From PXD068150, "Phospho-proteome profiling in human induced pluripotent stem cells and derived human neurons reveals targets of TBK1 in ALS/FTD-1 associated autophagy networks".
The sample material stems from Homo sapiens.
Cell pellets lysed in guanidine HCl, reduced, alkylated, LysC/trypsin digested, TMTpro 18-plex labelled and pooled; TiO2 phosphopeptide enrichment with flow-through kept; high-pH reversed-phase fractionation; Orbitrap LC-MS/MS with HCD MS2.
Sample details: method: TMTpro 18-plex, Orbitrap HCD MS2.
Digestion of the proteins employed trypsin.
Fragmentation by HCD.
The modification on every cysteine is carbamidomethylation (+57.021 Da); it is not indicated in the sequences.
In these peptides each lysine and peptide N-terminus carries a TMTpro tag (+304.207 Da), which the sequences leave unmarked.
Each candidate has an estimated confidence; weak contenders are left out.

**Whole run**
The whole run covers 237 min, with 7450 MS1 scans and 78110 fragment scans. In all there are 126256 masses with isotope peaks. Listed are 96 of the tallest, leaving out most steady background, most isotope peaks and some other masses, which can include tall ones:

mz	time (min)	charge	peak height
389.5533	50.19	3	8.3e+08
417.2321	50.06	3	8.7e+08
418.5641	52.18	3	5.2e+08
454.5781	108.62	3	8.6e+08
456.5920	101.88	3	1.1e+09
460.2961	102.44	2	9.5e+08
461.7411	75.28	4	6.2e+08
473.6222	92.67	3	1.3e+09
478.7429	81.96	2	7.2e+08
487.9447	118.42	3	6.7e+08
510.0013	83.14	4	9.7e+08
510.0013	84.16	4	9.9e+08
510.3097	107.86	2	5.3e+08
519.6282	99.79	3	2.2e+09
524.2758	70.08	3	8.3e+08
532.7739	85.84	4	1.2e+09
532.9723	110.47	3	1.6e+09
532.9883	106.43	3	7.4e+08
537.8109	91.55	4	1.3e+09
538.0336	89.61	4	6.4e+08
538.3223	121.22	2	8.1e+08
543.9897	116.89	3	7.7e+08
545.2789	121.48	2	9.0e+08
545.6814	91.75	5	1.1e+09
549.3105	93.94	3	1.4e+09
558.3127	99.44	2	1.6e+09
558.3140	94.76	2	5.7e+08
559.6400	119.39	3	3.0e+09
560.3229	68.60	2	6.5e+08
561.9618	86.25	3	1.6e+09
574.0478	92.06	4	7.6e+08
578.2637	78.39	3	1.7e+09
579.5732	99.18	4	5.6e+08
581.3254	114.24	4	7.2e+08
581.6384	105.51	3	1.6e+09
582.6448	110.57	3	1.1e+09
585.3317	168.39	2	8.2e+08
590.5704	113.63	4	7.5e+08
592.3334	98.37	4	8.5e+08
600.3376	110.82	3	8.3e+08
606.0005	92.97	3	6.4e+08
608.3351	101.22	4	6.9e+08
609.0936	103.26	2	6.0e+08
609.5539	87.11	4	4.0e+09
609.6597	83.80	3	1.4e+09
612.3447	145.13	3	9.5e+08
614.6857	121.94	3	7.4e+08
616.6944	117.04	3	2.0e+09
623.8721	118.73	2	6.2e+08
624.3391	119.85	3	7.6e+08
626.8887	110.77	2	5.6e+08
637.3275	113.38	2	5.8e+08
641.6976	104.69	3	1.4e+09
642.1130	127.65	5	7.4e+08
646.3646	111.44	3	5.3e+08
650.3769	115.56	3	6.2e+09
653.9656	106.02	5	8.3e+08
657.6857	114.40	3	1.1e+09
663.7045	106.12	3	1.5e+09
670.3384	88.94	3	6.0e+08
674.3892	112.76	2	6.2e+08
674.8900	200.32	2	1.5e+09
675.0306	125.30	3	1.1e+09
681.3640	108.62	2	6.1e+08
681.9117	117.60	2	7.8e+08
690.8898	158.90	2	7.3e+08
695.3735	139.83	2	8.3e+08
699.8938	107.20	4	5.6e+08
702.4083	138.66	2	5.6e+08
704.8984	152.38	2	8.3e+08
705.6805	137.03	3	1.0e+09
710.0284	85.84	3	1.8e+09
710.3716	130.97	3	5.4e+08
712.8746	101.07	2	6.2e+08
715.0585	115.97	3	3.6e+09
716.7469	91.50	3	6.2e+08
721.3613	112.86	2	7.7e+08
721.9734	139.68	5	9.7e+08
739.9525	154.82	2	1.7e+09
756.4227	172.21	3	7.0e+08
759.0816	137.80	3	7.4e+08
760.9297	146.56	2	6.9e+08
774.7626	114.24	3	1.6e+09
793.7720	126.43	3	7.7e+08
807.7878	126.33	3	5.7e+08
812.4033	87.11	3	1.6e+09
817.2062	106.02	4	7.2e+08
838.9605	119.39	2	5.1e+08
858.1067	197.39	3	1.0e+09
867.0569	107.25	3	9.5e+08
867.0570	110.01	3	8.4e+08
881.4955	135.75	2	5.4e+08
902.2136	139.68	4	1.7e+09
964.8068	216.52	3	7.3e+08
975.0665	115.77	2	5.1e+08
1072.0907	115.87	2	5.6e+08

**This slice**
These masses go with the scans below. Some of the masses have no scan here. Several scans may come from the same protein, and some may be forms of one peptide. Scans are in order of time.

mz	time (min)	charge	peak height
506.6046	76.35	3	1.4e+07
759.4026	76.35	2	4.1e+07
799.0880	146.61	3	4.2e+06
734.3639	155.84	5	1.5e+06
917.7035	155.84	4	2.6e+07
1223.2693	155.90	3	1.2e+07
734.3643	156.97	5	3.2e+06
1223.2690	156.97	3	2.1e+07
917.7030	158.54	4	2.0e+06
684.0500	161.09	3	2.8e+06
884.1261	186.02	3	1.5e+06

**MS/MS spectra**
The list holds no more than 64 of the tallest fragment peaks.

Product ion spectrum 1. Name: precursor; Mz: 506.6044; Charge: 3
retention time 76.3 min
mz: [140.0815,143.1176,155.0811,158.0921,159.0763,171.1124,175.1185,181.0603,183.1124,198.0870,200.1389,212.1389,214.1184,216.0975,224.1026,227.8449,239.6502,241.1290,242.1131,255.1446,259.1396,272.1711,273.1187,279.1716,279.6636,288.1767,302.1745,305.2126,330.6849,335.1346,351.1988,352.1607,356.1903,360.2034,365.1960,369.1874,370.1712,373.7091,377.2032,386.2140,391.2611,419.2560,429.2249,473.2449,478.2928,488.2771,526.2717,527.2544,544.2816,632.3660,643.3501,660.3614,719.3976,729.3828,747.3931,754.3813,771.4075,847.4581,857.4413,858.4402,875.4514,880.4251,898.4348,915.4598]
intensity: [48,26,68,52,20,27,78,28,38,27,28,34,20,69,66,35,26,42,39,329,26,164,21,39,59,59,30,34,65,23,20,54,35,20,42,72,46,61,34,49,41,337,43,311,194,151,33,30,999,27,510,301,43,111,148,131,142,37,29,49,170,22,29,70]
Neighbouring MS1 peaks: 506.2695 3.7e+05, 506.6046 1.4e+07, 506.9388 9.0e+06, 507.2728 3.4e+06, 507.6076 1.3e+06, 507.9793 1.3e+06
Peak labels:
y1 +R 175.1185
y2 +P 272.1711
y3 +N 386.2140
y4 +S 473.2449
y5 +A 544.2816
y6 +V 643.3501
y7 +Q 771.4075
y8 +S 858.4402
y9 +G 915.4598
b1 +N 419.2560
b4 +SPG 660.3614
b5 +S 747.3931
b6 +Q 875.4514
y1-NH3 158.0921
y2-NH3 255.1446
y3-NH3 369.1874
y5-H2O 526.2717
y5-NH3 527.2544
y7-NH3 754.3813
y7-H2O^2+ 377.2032
y9-NH3 898.4348
b2-H2O 488.2771
b5-H2O 729.3828
b6-H2O 857.4413
a1 391.2611
a2 478.2928
a4 632.3660
a5 719.3976
a6 847.4581
int. VA-CO 143.1176
int. PG 155.0811
int. AS 159.0763
int. VA 171.1124
int. SQ-H2O 198.0870
int. SQ 216.0975
int. SPG-H2O 224.1026
int. SPG 242.1131
int. GSQ 273.1187
int. PGSQ 370.1712
whole tag 305.2126
Peptide candidates:
- NSPGSQVASNPR	near certain
Source protein: 5'-3' exoribonuclease 2 (XRN2, Q9H0D6)

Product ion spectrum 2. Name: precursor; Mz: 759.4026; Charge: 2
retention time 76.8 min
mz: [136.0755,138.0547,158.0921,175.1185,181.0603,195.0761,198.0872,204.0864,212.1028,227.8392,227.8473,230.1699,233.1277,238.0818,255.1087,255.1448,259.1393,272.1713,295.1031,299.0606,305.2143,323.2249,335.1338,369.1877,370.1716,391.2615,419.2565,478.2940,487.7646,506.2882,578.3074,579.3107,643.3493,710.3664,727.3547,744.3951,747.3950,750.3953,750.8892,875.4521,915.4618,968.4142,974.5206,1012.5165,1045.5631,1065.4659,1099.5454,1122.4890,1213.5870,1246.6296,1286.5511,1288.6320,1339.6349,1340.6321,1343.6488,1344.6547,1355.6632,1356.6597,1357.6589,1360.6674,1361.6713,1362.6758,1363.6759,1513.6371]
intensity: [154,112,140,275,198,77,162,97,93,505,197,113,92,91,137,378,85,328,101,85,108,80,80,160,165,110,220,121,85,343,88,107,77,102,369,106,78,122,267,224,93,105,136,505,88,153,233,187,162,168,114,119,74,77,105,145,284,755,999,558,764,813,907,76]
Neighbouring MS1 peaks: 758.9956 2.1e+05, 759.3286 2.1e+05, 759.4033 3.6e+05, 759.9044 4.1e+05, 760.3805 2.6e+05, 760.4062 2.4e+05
Same neutral mass as scan 1, at another charge. Recurring here: that scan's b1, b5, b6, y1, y2, y6 and y9.
Peak labels:
y1 +R 175.1185
y2 +P 272.1713
y6 643.3493
y9 +GSQ 915.4618
y10 +P 1012.5165
y11 +S 1099.5454
b1 +N 419.2565
b2 +S 506.2882
b5 +PGS 747.3950
b6 +Q 875.4521
b7 +V 974.5206
b8 +A 1045.5631
b10 +SN 1246.6296
y1-NH3 158.0921
y2-NH3 255.1448
y3-NH3 369.1877
a1 391.2615
a2 478.2940
p-H2O^2+ 750.3953
p-NH3^2+ 750.8892
int. PGSQ 370.1716
whole tag 305.2143
Peptide candidates:
- NSPGSQVASNPR	near certain
Source protein: 5'-3' exoribonuclease 2 (XRN2, Q9H0D6)

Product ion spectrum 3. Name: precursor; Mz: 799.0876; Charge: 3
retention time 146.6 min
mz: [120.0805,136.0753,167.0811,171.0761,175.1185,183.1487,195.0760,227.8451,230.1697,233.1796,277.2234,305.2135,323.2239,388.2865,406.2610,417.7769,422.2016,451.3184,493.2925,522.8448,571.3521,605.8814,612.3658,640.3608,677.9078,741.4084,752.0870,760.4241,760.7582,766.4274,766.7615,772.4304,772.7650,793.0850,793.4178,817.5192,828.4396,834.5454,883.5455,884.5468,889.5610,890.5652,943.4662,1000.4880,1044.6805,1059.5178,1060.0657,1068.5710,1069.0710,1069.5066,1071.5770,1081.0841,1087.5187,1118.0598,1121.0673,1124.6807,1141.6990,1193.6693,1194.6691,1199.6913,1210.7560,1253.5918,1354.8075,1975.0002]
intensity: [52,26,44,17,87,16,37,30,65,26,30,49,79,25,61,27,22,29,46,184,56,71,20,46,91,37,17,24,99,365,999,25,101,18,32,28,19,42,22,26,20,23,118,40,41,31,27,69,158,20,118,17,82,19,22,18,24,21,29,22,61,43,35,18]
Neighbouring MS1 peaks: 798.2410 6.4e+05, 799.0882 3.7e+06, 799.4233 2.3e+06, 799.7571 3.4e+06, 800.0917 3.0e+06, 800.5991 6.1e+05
Peak labels:
y1 +R 175.1185
y5 834.5454
y5^2+ 417.7769
y7 +PL 1044.6805
y7^2+ 522.8448
b1 +T 406.2610
b2 +S 493.2925
b3 +F 640.3608
b4 +T 741.4084
b5 +S 828.4396
b6 +D 943.4662
b7 +G 1000.4880
b8 +S 1087.5187
y5-NH3 817.5192
y8-H2O 1193.6693
y9-H3PO4 1210.7560
y9-H3PO4^2+ 605.8814
y11-H3PO4 1354.8075
y11-H3PO4^2+ 677.9078
b8-H2O 1069.5066
b10-H3PO4 1253.5918
a3 612.3658
a8 1059.5178
p-H3PO4^3+ 766.4274
p-H2O^3+ 793.0850
p-NH3^3+ 793.4178
imm(F) 120.0805
whole tag 305.2135
y8-H2O isotope 1194.6691
Peptide candidates:
- TSFTSDGSPS(+79.97)PLGGIKR	near certain
Source protein: 5'-3' exoribonuclease 2 (XRN2, Q9H0D6)

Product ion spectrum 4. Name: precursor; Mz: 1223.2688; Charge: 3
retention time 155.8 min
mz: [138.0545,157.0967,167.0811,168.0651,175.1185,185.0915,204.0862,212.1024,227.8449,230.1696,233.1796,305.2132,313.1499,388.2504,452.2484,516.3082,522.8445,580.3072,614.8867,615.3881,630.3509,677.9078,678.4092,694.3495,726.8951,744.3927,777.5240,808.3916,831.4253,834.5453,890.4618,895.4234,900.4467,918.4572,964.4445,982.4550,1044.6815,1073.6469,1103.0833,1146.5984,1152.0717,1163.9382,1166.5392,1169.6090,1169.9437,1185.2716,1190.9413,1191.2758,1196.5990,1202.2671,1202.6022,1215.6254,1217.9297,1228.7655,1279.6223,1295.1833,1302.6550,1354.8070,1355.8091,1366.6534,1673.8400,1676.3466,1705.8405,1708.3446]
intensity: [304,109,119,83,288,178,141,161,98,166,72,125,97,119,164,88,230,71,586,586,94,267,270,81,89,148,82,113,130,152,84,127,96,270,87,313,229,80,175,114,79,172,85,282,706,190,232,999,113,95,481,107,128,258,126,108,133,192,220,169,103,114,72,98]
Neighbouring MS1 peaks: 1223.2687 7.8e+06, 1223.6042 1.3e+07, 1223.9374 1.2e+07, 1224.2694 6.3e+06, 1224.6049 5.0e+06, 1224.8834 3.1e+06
Relative to scan 3, this peptide measures about 1272.54 Da heavier. Recurring here: scan 3's y1, y5, y7 and y7^2+.
Peak labels:
y1 +R 175.1185
y4 +GIK 777.5240
y5 +G 834.5453
y7 +PL 1044.6815
y7^2+ 522.8445
y9 +PS 1228.7655
y9^2+ 614.8867
y11^2+ +GS(+79.97) 726.8951
b1 +M(+15.99) 452.2484
b2 +Q 580.3072
b3 +N 694.3495
b4 +N 808.3916
b5 +S 895.4234
b6 +S 982.4550
b8 +PS 1166.5392
b9 +I 1279.6223
b10 +S 1366.6534
y11-H3PO4 1354.8070
y11-H3PO4^2+ 677.9078
b2-CH4SO 516.3082
b3-CH4SO 630.3509
b4-CH4SO 744.3927
b5-CH4SO 831.4253
b6-CH4SO 918.4572
b6-H2O 964.4445
b9-CH4SO 1215.6254
b10-CH4SO 1302.6550
int. PNT 313.1499
whole tag 305.2132
y9^2+ isotope 615.3881
y11-H3PO4^2+ isotope 678.4092
y11-H3PO4 isotope 1355.8091
Peptide candidates:
- M(+15.99)QNNSSPSISPNTSFTSDGS(+79.97)PSPLGGIKR	near certain
Source protein: 5'-3' exoribonuclease 2 (XRN2, Q9H0D6)

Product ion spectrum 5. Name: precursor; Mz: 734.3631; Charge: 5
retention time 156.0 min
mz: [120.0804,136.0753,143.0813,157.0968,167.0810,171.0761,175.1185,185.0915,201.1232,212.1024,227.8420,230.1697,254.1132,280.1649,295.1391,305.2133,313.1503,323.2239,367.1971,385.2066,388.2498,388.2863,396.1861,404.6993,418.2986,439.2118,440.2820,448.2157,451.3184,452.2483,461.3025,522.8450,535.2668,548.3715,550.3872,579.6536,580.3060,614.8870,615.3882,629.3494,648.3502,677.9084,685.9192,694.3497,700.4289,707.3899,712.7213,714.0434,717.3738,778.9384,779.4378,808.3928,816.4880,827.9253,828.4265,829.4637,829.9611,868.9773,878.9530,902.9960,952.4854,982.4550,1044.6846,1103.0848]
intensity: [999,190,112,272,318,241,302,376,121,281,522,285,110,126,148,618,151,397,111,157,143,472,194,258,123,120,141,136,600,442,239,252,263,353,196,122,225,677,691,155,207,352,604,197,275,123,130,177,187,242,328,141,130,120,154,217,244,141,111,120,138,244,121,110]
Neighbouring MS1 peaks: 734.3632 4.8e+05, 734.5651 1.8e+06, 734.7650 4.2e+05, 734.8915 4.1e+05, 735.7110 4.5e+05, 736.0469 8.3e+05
Same neutral mass as scan 4, at another charge and at about the same time. Recurring here: scan 4's b2, b3, b4, b6, y1, y7, y7^2+ and y9^2+.
Peak labels:
y1 +R 175.1185
y7 1044.6846
y7^2+ 522.8450
y9^2+ +PS 614.8870
y13^2+ 827.9253
b1 +M(+15.99) 452.2483
b2 +Q 580.3060
b3 +N 694.3497
b4 +N 808.3928
b6 +SS 982.4550
y11-H3PO4^2+ 677.9084
y13-H3PO4^2+ 778.9384
y14-H3PO4^2+ 829.4637
y15-H3PO4^2+ 902.9960
int. PNT-H2O 295.1391
int. PNT 313.1503
int. SPSI 385.2066
imm(F) 120.0804
whole tag 305.2133
y9^2+ isotope 615.3882
y13-H3PO4^2+ isotope 779.4378
y13^2+ isotope 828.4265
y14-H3PO4^2+ isotope 829.9611
Peptide candidates:
- M(+15.99)QNNSSPSISPNTSFTSDGS(+79.97)PSPLGGIKR	very likely
Source protein: 5'-3' exoribonuclease 2 (XRN2, Q9H0D6)

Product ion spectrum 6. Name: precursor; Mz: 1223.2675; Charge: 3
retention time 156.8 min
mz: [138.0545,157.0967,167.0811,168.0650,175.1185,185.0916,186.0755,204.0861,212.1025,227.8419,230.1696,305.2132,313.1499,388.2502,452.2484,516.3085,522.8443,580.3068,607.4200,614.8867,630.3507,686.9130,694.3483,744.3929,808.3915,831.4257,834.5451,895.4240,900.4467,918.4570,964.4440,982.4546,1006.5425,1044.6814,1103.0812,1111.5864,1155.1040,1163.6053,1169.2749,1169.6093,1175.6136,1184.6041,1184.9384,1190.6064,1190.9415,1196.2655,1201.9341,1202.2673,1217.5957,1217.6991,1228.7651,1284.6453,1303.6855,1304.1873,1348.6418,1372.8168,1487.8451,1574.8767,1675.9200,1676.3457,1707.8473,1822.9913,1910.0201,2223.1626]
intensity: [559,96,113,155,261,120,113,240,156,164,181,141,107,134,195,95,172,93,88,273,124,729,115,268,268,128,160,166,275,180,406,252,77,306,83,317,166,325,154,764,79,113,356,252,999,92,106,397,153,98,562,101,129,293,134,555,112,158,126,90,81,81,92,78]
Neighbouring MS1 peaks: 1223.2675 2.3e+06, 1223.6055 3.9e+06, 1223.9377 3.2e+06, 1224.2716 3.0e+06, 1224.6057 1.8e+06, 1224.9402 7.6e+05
The same neutral mass as scan 5, in a different charge state. A modification may sit on another residue here, which would move the fragments between the two sites. Recurring here: that scan's b1, b2, b3, b4, y1, y7, y7^2+ and y9^2+.
Peak labels:
y1 +R 175.1185
y2 +K 607.4200
y5 +GGI 834.5451
y7 +PL 1044.6814
y7^2+ 522.8443
y9 +PS 1228.7651
y9^2+ 614.8867
y11 +GS 1372.8168
y11^2+ 686.9130
y12 +D 1487.8451
y13 +S 1574.8767
y14 +T 1675.9200
y15 +F 1822.9913
y16 +S 1910.0201
y19^2+ +PNT 1111.5864
y20^2+ +S 1155.1040
y23^2+ +PSI 1303.6855
b1 +M(+15.99) 452.2484
b2 +Q 580.3068
b3 +N 694.3483
b4 +N 808.3915
b5 +S 895.4240
y19-NH3^2+ 1103.0812
b2-CH4SO 516.3085
b3-CH4SO 630.3507
b4-CH4SO 744.3929
b5-CH4SO 831.4257
b6-H3PO4 964.4440
b10-H3PO4 1348.6418
p-H3PO4^3+ 1190.6064
p-CH4SO^3+ 1201.9341
p-NH3^3+ 1217.5957
int. PS-CO 157.0967
int. PS-H2O 167.0811
int. PS 185.0916
int. PN 212.1025
int. PNT 313.1499
whole tag 305.2132
p-H3PO4^3+ isotope 1190.9415
p-CH4SO^3+ isotope 1202.2673
y23^2+ isotope 1304.1873
Peptide candidates:
- M(+15.99)QNNSS(+79.97)PSISPNTSFTSDGSPSPLGGIKR	likely
- M(+15.99)QNNSSPS(+79.97)ISPNTSFTSDGSPSPLGGIKR	long shot
- M(+15.99)QNNSSPSIS(+79.97)PNTSFTSDGSPSPLGGIKR	long shot
The fragments leave the site open.
Source protein: 5'-3' exoribonuclease 2 (XRN2, Q9H0D6)

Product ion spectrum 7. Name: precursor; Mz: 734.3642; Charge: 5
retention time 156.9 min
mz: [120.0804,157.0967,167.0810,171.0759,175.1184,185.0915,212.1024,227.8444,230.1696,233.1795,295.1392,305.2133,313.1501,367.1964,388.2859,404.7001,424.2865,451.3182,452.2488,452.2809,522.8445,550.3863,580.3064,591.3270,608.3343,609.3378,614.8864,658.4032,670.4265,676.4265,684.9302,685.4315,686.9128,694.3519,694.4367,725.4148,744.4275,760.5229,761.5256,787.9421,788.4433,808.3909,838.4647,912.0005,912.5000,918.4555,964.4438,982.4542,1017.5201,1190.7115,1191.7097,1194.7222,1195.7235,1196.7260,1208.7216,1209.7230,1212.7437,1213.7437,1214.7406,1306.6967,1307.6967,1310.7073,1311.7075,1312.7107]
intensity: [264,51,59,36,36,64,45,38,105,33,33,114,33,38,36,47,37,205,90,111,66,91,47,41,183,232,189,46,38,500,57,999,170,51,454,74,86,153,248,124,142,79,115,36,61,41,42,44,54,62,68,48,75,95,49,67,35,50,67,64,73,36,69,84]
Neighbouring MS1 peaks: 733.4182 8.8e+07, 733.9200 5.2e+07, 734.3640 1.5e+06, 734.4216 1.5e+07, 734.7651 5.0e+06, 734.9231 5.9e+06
Same neutral mass as scan 4, at another charge. A modification may sit on another residue here, which would move the fragments between the two sites. The peaks in common include scan 4's b1, b2, b3, b4, b6, y1, y7^2+ and y9^2+.
Peak labels:
y1 +R 175.1184
y7^2+ 522.8445
y9^2+ +PS 614.8864
y10^2+ +S 658.4032
y11^2+ +G 686.9128
y12^2+ +D 744.4275
y13^2+ +S 787.9421
y14^2+ +T 838.4647
y15^2+ +F 912.0005
y15^3+ 608.3343
b1 +M(+15.99) 452.2488
b2 +Q 580.3064
b3 +N 694.3519
b4 +N 808.3909
b6 +SS 982.4542
b6-CH4SO 918.4555
b6-H2O 964.4438
int. PNT-H2O 295.1392
int. PNT 313.1501
imm(F) 120.0804
whole tag 305.2133
y13^2+ isotope 788.4433
y15^2+ isotope 912.5000
Peptide candidates:
- M(+15.99)QNNSSPSIS(+79.97)PNTSFTSDGSPSPLGGIKR	toss-up
- M(+15.99)QNNSSPS(+79.97)ISPNTSFTSDGSPSPLGGIKR	long shot
- M(+15.99)QNNSSPSISPNTS(+79.97)FTSDGSPSPLGGIKR	long shot
- M(+15.99)QNNSSPSISPNT(+79.97)SFTSDGSPSPLGGIKR	long shot
The fragments leave the site open.
Source protein: 5'-3' exoribonuclease 2 (XRN2, Q9H0D6)

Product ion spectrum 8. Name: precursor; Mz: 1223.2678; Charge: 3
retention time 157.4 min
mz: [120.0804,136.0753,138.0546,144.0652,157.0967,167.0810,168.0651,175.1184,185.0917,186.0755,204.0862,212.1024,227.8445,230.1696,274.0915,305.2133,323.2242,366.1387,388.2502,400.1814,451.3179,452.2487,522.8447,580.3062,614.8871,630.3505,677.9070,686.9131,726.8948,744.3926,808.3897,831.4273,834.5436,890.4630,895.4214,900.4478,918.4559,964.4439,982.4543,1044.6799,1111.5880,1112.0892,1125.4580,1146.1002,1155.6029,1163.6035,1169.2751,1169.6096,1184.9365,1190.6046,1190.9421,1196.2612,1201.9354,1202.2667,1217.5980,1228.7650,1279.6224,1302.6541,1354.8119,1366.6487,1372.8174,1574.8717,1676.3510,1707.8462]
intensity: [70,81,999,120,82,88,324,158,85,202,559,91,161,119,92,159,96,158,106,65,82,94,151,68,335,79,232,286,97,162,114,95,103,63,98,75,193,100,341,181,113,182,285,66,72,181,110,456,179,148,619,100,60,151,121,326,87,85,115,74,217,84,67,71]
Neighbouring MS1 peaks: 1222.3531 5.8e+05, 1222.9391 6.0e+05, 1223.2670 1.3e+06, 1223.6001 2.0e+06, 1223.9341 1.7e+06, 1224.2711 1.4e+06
Peak labels:
y1 +R 175.1184
y5 834.5436
y7 +PL 1044.6799
y7^2+ 522.8447
y9 +PS 1228.7650
y9^2+ 614.8871
y11 +GS 1372.8174
y11^2+ 686.9131
y13 +SD 1574.8717
y19^2+ 1111.5880
b1 +M(+15.99) 452.2487
b2 +Q 580.3062
b4 +NN 808.3897
b5 +S 895.4214
b6 +S 982.4543
b9 +PSI 1279.6224
y11-H2O 1354.8119
y11-H2O^2+ 677.9070
y20-H3PO4^2+ 1146.1002
b3-CH4SO 630.3505
b4-CH4SO 744.3926
b5-CH4SO 831.4273
b6-CH4SO 918.4559
b6-H2O 964.4439
p-H3PO4^3+ 1190.6046
p-CH4SO^3+ 1201.9354
p-NH3^3+ 1217.5980
int. PNTS 400.1814
imm(F) 120.0804
whole tag 305.2133
y19^2+ isotope 1112.0892
p-CH4SO^3+ isotope 1202.2667
Peptide candidates:
- M(+15.99)QNNSSPSIS(+79.97)PNTSFTSDGSPSPLGGIKR	toss-up
- M(+15.99)QNNSSPSISPNTSFTSDGS(+79.97)PSPLGGIKR	long shot
- M(+15.99)QNNSSPSISPNTS(+79.97)FTSDGSPSPLGGIKR	long shot
- M(+15.99)QNNSSPSISPNTSFT(+79.97)SDGSPSPLGGIKR	long shot
The fragments leave the site open.
Source protein: 5'-3' exoribonuclease 2 (XRN2, Q9H0D6), if the peptide is right

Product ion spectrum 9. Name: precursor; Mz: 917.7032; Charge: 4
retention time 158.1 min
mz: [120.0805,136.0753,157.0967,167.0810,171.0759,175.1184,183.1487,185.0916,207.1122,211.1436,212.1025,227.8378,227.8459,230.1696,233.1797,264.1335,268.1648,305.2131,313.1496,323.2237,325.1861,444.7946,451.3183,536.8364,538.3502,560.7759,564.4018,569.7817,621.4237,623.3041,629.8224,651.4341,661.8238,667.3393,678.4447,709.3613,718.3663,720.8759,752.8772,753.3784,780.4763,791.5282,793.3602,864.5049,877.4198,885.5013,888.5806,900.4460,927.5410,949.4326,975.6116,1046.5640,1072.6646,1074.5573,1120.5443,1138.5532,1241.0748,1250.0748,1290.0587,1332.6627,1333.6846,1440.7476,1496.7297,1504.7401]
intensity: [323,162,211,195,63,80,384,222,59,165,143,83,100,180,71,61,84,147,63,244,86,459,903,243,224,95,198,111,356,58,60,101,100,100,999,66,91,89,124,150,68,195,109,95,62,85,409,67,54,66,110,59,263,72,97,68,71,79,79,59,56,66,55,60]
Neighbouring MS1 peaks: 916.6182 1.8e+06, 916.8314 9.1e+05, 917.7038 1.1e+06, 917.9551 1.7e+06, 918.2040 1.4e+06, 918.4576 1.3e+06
Peak labels:
y1 +K 451.3183
y2 +I 564.4018
y3 +G 621.4237
y4 +G 678.4447
y5 +L 791.5282
y6 +P 888.5806
y6^2+ 444.7946
y7 +S 975.6116
y8 +P 1072.6646
y8^2+ 536.8364
b7 1138.5532
b7^2+ 569.7817
b9^2+ +PS 661.8238
b10^2+ +I 718.3663
b7-CH4SO 1074.5573
b7-H2O 1120.5443
b7-H2O^2+ 560.7759
b10-H2O^2+ 709.3613
b11-H3PO4 1504.7401
b11-H3PO4^2+ 752.8772
b21-NH3^2+ 1290.0587
int. SP-CO 157.0967
int. SP-H2O 167.0810
int. PL-CO 183.1487
int. SP 185.0916
int. PL 211.1436
int. PN 212.1025
int. PLG 268.1648
int. PNT 313.1496
int. PLGG 325.1861
imm(F) 120.0805
whole tag 305.2131
b11-H3PO4^2+ isotope 753.3784
Peptide candidates:
- RM(+15.99)QNNSSPSIS(+79.97)PNTSFTSDGSPSPLGGIK	likely
Source protein: 5'-3' exoribonuclease 2 (XRN2, Q9H0D6), if the peptide is right

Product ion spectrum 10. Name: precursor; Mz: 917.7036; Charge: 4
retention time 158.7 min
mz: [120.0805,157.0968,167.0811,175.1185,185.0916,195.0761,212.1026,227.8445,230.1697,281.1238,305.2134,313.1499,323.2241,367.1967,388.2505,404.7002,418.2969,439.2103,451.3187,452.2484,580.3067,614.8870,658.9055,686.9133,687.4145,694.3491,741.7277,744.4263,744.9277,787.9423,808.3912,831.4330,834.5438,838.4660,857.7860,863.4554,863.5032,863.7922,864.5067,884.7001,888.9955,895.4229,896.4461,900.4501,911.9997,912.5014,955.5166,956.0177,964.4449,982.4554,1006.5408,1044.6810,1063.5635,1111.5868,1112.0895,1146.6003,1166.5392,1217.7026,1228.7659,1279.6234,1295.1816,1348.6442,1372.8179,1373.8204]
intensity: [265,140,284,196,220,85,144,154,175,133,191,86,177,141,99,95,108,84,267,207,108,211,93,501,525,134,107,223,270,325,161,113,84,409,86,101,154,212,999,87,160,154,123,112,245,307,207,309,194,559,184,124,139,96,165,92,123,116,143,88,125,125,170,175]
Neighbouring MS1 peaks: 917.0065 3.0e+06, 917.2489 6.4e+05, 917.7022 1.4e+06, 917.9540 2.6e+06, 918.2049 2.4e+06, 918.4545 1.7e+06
The same neutral mass as scan 4, at another charge, but 3 min later. A modification may sit on another residue here, which would move the fragments between the two sites. The peaks in common include that scan's b6, b8, b9, y1, y5, y7, y9 and y9^2+.
Peak labels:
y1 +R 175.1185
y5 834.5438
y7 +PL 1044.6810
y9 +PS 1228.7659
y9^2+ 614.8870
y11 +GS 1372.8179
y11^2+ 686.9133
y12^2+ +D 744.4263
y13^2+ +S 787.9423
y14^2+ +T 838.4660
y15^2+ +F 911.9997
y16^2+ +S 955.5166
y19^2+ +PNT 1111.5868
b1 +M(+15.99) 452.2484
b2 +Q 580.3067
b3 +N 694.3491
b4 +N 808.3912
b5 +S 895.4229
b6 +S 982.4554
b8 +PS 1166.5392
b9 +I 1279.6234
b6-H2O 964.4449
b10-H3PO4 1348.6442
int. SP-CO 157.0968
int. SP-H2O 167.0811
int. SP 185.0916
int. PN 212.1026
int. PNT 313.1499
imm(F) 120.0805
whole tag 305.2134
y11^2+ isotope 687.4145
y12^2+ isotope 744.9277
y15^2+ isotope 912.5014
y16^2+ isotope 956.0177
y19^2+ isotope 1112.0895
y11 isotope 1373.8204
Peptide candidates:
- M(+15.99)QNNSSPSIS(+79.97)PNTSFTSDGSPSPLGGIKR	near certain
Source protein: 5'-3' exoribonuclease 2 (XRN2, Q9H0D6)

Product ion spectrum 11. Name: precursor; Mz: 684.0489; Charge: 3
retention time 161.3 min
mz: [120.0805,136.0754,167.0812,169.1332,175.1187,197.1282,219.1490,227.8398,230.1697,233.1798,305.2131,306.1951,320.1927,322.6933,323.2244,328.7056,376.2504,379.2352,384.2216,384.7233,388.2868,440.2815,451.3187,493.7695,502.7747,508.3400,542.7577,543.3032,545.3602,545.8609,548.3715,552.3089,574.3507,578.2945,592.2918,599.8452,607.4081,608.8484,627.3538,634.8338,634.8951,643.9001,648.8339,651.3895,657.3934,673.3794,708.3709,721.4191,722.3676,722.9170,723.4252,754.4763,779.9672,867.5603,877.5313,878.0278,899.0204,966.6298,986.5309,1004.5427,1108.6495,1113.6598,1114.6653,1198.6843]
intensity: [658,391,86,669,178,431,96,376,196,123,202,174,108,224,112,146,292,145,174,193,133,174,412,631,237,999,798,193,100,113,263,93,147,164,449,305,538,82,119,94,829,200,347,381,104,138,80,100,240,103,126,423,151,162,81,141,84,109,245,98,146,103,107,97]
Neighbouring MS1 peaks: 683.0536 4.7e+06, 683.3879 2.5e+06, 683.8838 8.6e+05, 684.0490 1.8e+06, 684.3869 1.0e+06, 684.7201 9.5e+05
Peak labels:
y1 +K 451.3187
y2 +G 508.3400
y3 +V 607.4081
y4 +F 754.4763
y5 +L 867.5603
y6 +V 966.6298
b7^2+ 542.7577
b8^2+ +V 592.2918
b9^2+ +L 648.8339
b10^2+ +F 722.3676
b3-H3PO4^2+ 322.6933
b4-H3PO4^2+ 379.2352
b7-H3PO4 986.5309
b7-H3PO4^2+ 493.7695
b8-H3PO4^2+ 543.3032
b9-H3PO4 1198.6843
b9-H3PO4^2+ 599.8452
b10-H3PO4^2+ 673.3794
b11-H3PO4^2+ 722.9170
p-H3PO4^3+ 651.3895
imm(F) 120.0805
whole tag 305.2131
b11-H3PO4^2+ isotope 723.4252
Peptide candidates:
- RNS(+79.97)LGGDVLFVGK	near certain
Source protein: 5'-3' exoribonuclease 2 (XRN2, Q9H0D6)

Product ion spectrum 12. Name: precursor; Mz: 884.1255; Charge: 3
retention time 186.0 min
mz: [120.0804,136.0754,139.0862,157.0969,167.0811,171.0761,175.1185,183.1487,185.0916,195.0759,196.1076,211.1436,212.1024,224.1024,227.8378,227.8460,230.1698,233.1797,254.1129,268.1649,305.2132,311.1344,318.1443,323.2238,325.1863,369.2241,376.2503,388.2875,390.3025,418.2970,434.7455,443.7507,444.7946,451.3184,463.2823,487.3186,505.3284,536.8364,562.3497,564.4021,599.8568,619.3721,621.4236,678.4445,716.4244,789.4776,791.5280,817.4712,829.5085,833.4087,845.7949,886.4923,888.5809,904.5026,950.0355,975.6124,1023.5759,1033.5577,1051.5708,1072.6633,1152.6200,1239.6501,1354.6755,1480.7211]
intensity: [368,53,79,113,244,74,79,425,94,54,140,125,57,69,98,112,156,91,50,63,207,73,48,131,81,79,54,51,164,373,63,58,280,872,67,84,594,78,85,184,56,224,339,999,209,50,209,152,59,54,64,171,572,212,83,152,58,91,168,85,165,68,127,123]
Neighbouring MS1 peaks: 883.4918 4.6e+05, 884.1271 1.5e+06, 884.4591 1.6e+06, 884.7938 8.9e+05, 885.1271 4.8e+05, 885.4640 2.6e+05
Peak labels:
y1 +K 451.3184
y2 +I 564.4021
y3 +G 621.4236
y4 +G 678.4445
y5 +L 791.5280
y6 +P 888.5809
y6^2+ 444.7946
y7 +S 975.6124
y8 +P 1072.6633
y8^2+ 536.8364
b1 +I 418.2970
b2 +S 505.3284
b4 +PN 716.4244
b5 +T 817.4712
b6 +S 904.5026
b7 +F 1051.5708
b8 +T 1152.6200
b9 +S 1239.6501
b10 +D 1354.6755
y10-H3PO4^2+ 599.8568
b2-H2O 487.3186
b6-H2O 886.4923
b7-H2O 1033.5577
b12-H3PO4 1480.7211
a1 390.3025
a5 789.4776
a7 1023.5759
int. SP-CO 157.0969
int. SP-H2O 167.0811
int. PL-CO 183.1487
int. SP 185.0916
int. PL 211.1436
int. PN 212.1024
int. PLG 268.1649
int. PLGG 325.1863
imm(F) 120.0804
whole tag 305.2132
Peptide candidates:
- ISPNTSFTSDGS(+79.97)PSPLGGIK	near certain
Source protein: 5'-3' exoribonuclease 2 (XRN2, Q9H0D6)

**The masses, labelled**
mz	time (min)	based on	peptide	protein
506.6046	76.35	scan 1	NSPGSQVASNPR	XRN2
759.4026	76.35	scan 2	NSPGSQVASNPR	XRN2
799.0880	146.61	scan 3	TSFTSDGSPS(+79.97)PLGGIKR	XRN2
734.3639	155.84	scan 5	M(+15.99)QNNSSPSISPNTSFTSDGS(+79.97)PSPLGGIKR	XRN2
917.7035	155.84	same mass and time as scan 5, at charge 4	M(+15.99)QNNSSPSISPNTSFTSDGS(+79.97)PSPLGGIKR	XRN2
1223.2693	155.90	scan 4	M(+15.99)QNNSSPSISPNTSFTSDGS(+79.97)PSPLGGIKR	XRN2
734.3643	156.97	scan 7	M(+15.99)QNNSSPSIS(+79.97)PNTSFTSDGSPSPLGGIKR (site uncertain)	XRN2
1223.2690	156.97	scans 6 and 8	M(+15.99)QNNSS(+79.97)PSISPNTSFTSDGSPSPLGGIKR (site uncertain)	XRN2
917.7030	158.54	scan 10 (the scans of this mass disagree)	M(+15.99)QNNSSPSIS(+79.97)PNTSFTSDGSPSPLGGIKR	XRN2
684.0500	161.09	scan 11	RNS(+79.97)LGGDVLFVGK	XRN2
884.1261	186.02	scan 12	ISPNTSFTSDGS(+79.97)PSPLGGIK	XRN2

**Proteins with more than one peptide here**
- Scans 1, 2, 3, 4, 5, 6, 7, 10, 11 and 12: 5 peptides of 5'-3' exoribonuclease 2 (XRN2, Q9H0D6). These scans cover residues 447-458, 466-494 and 676-688 of its 950 residues. Scans 8 and 9 may belong here too.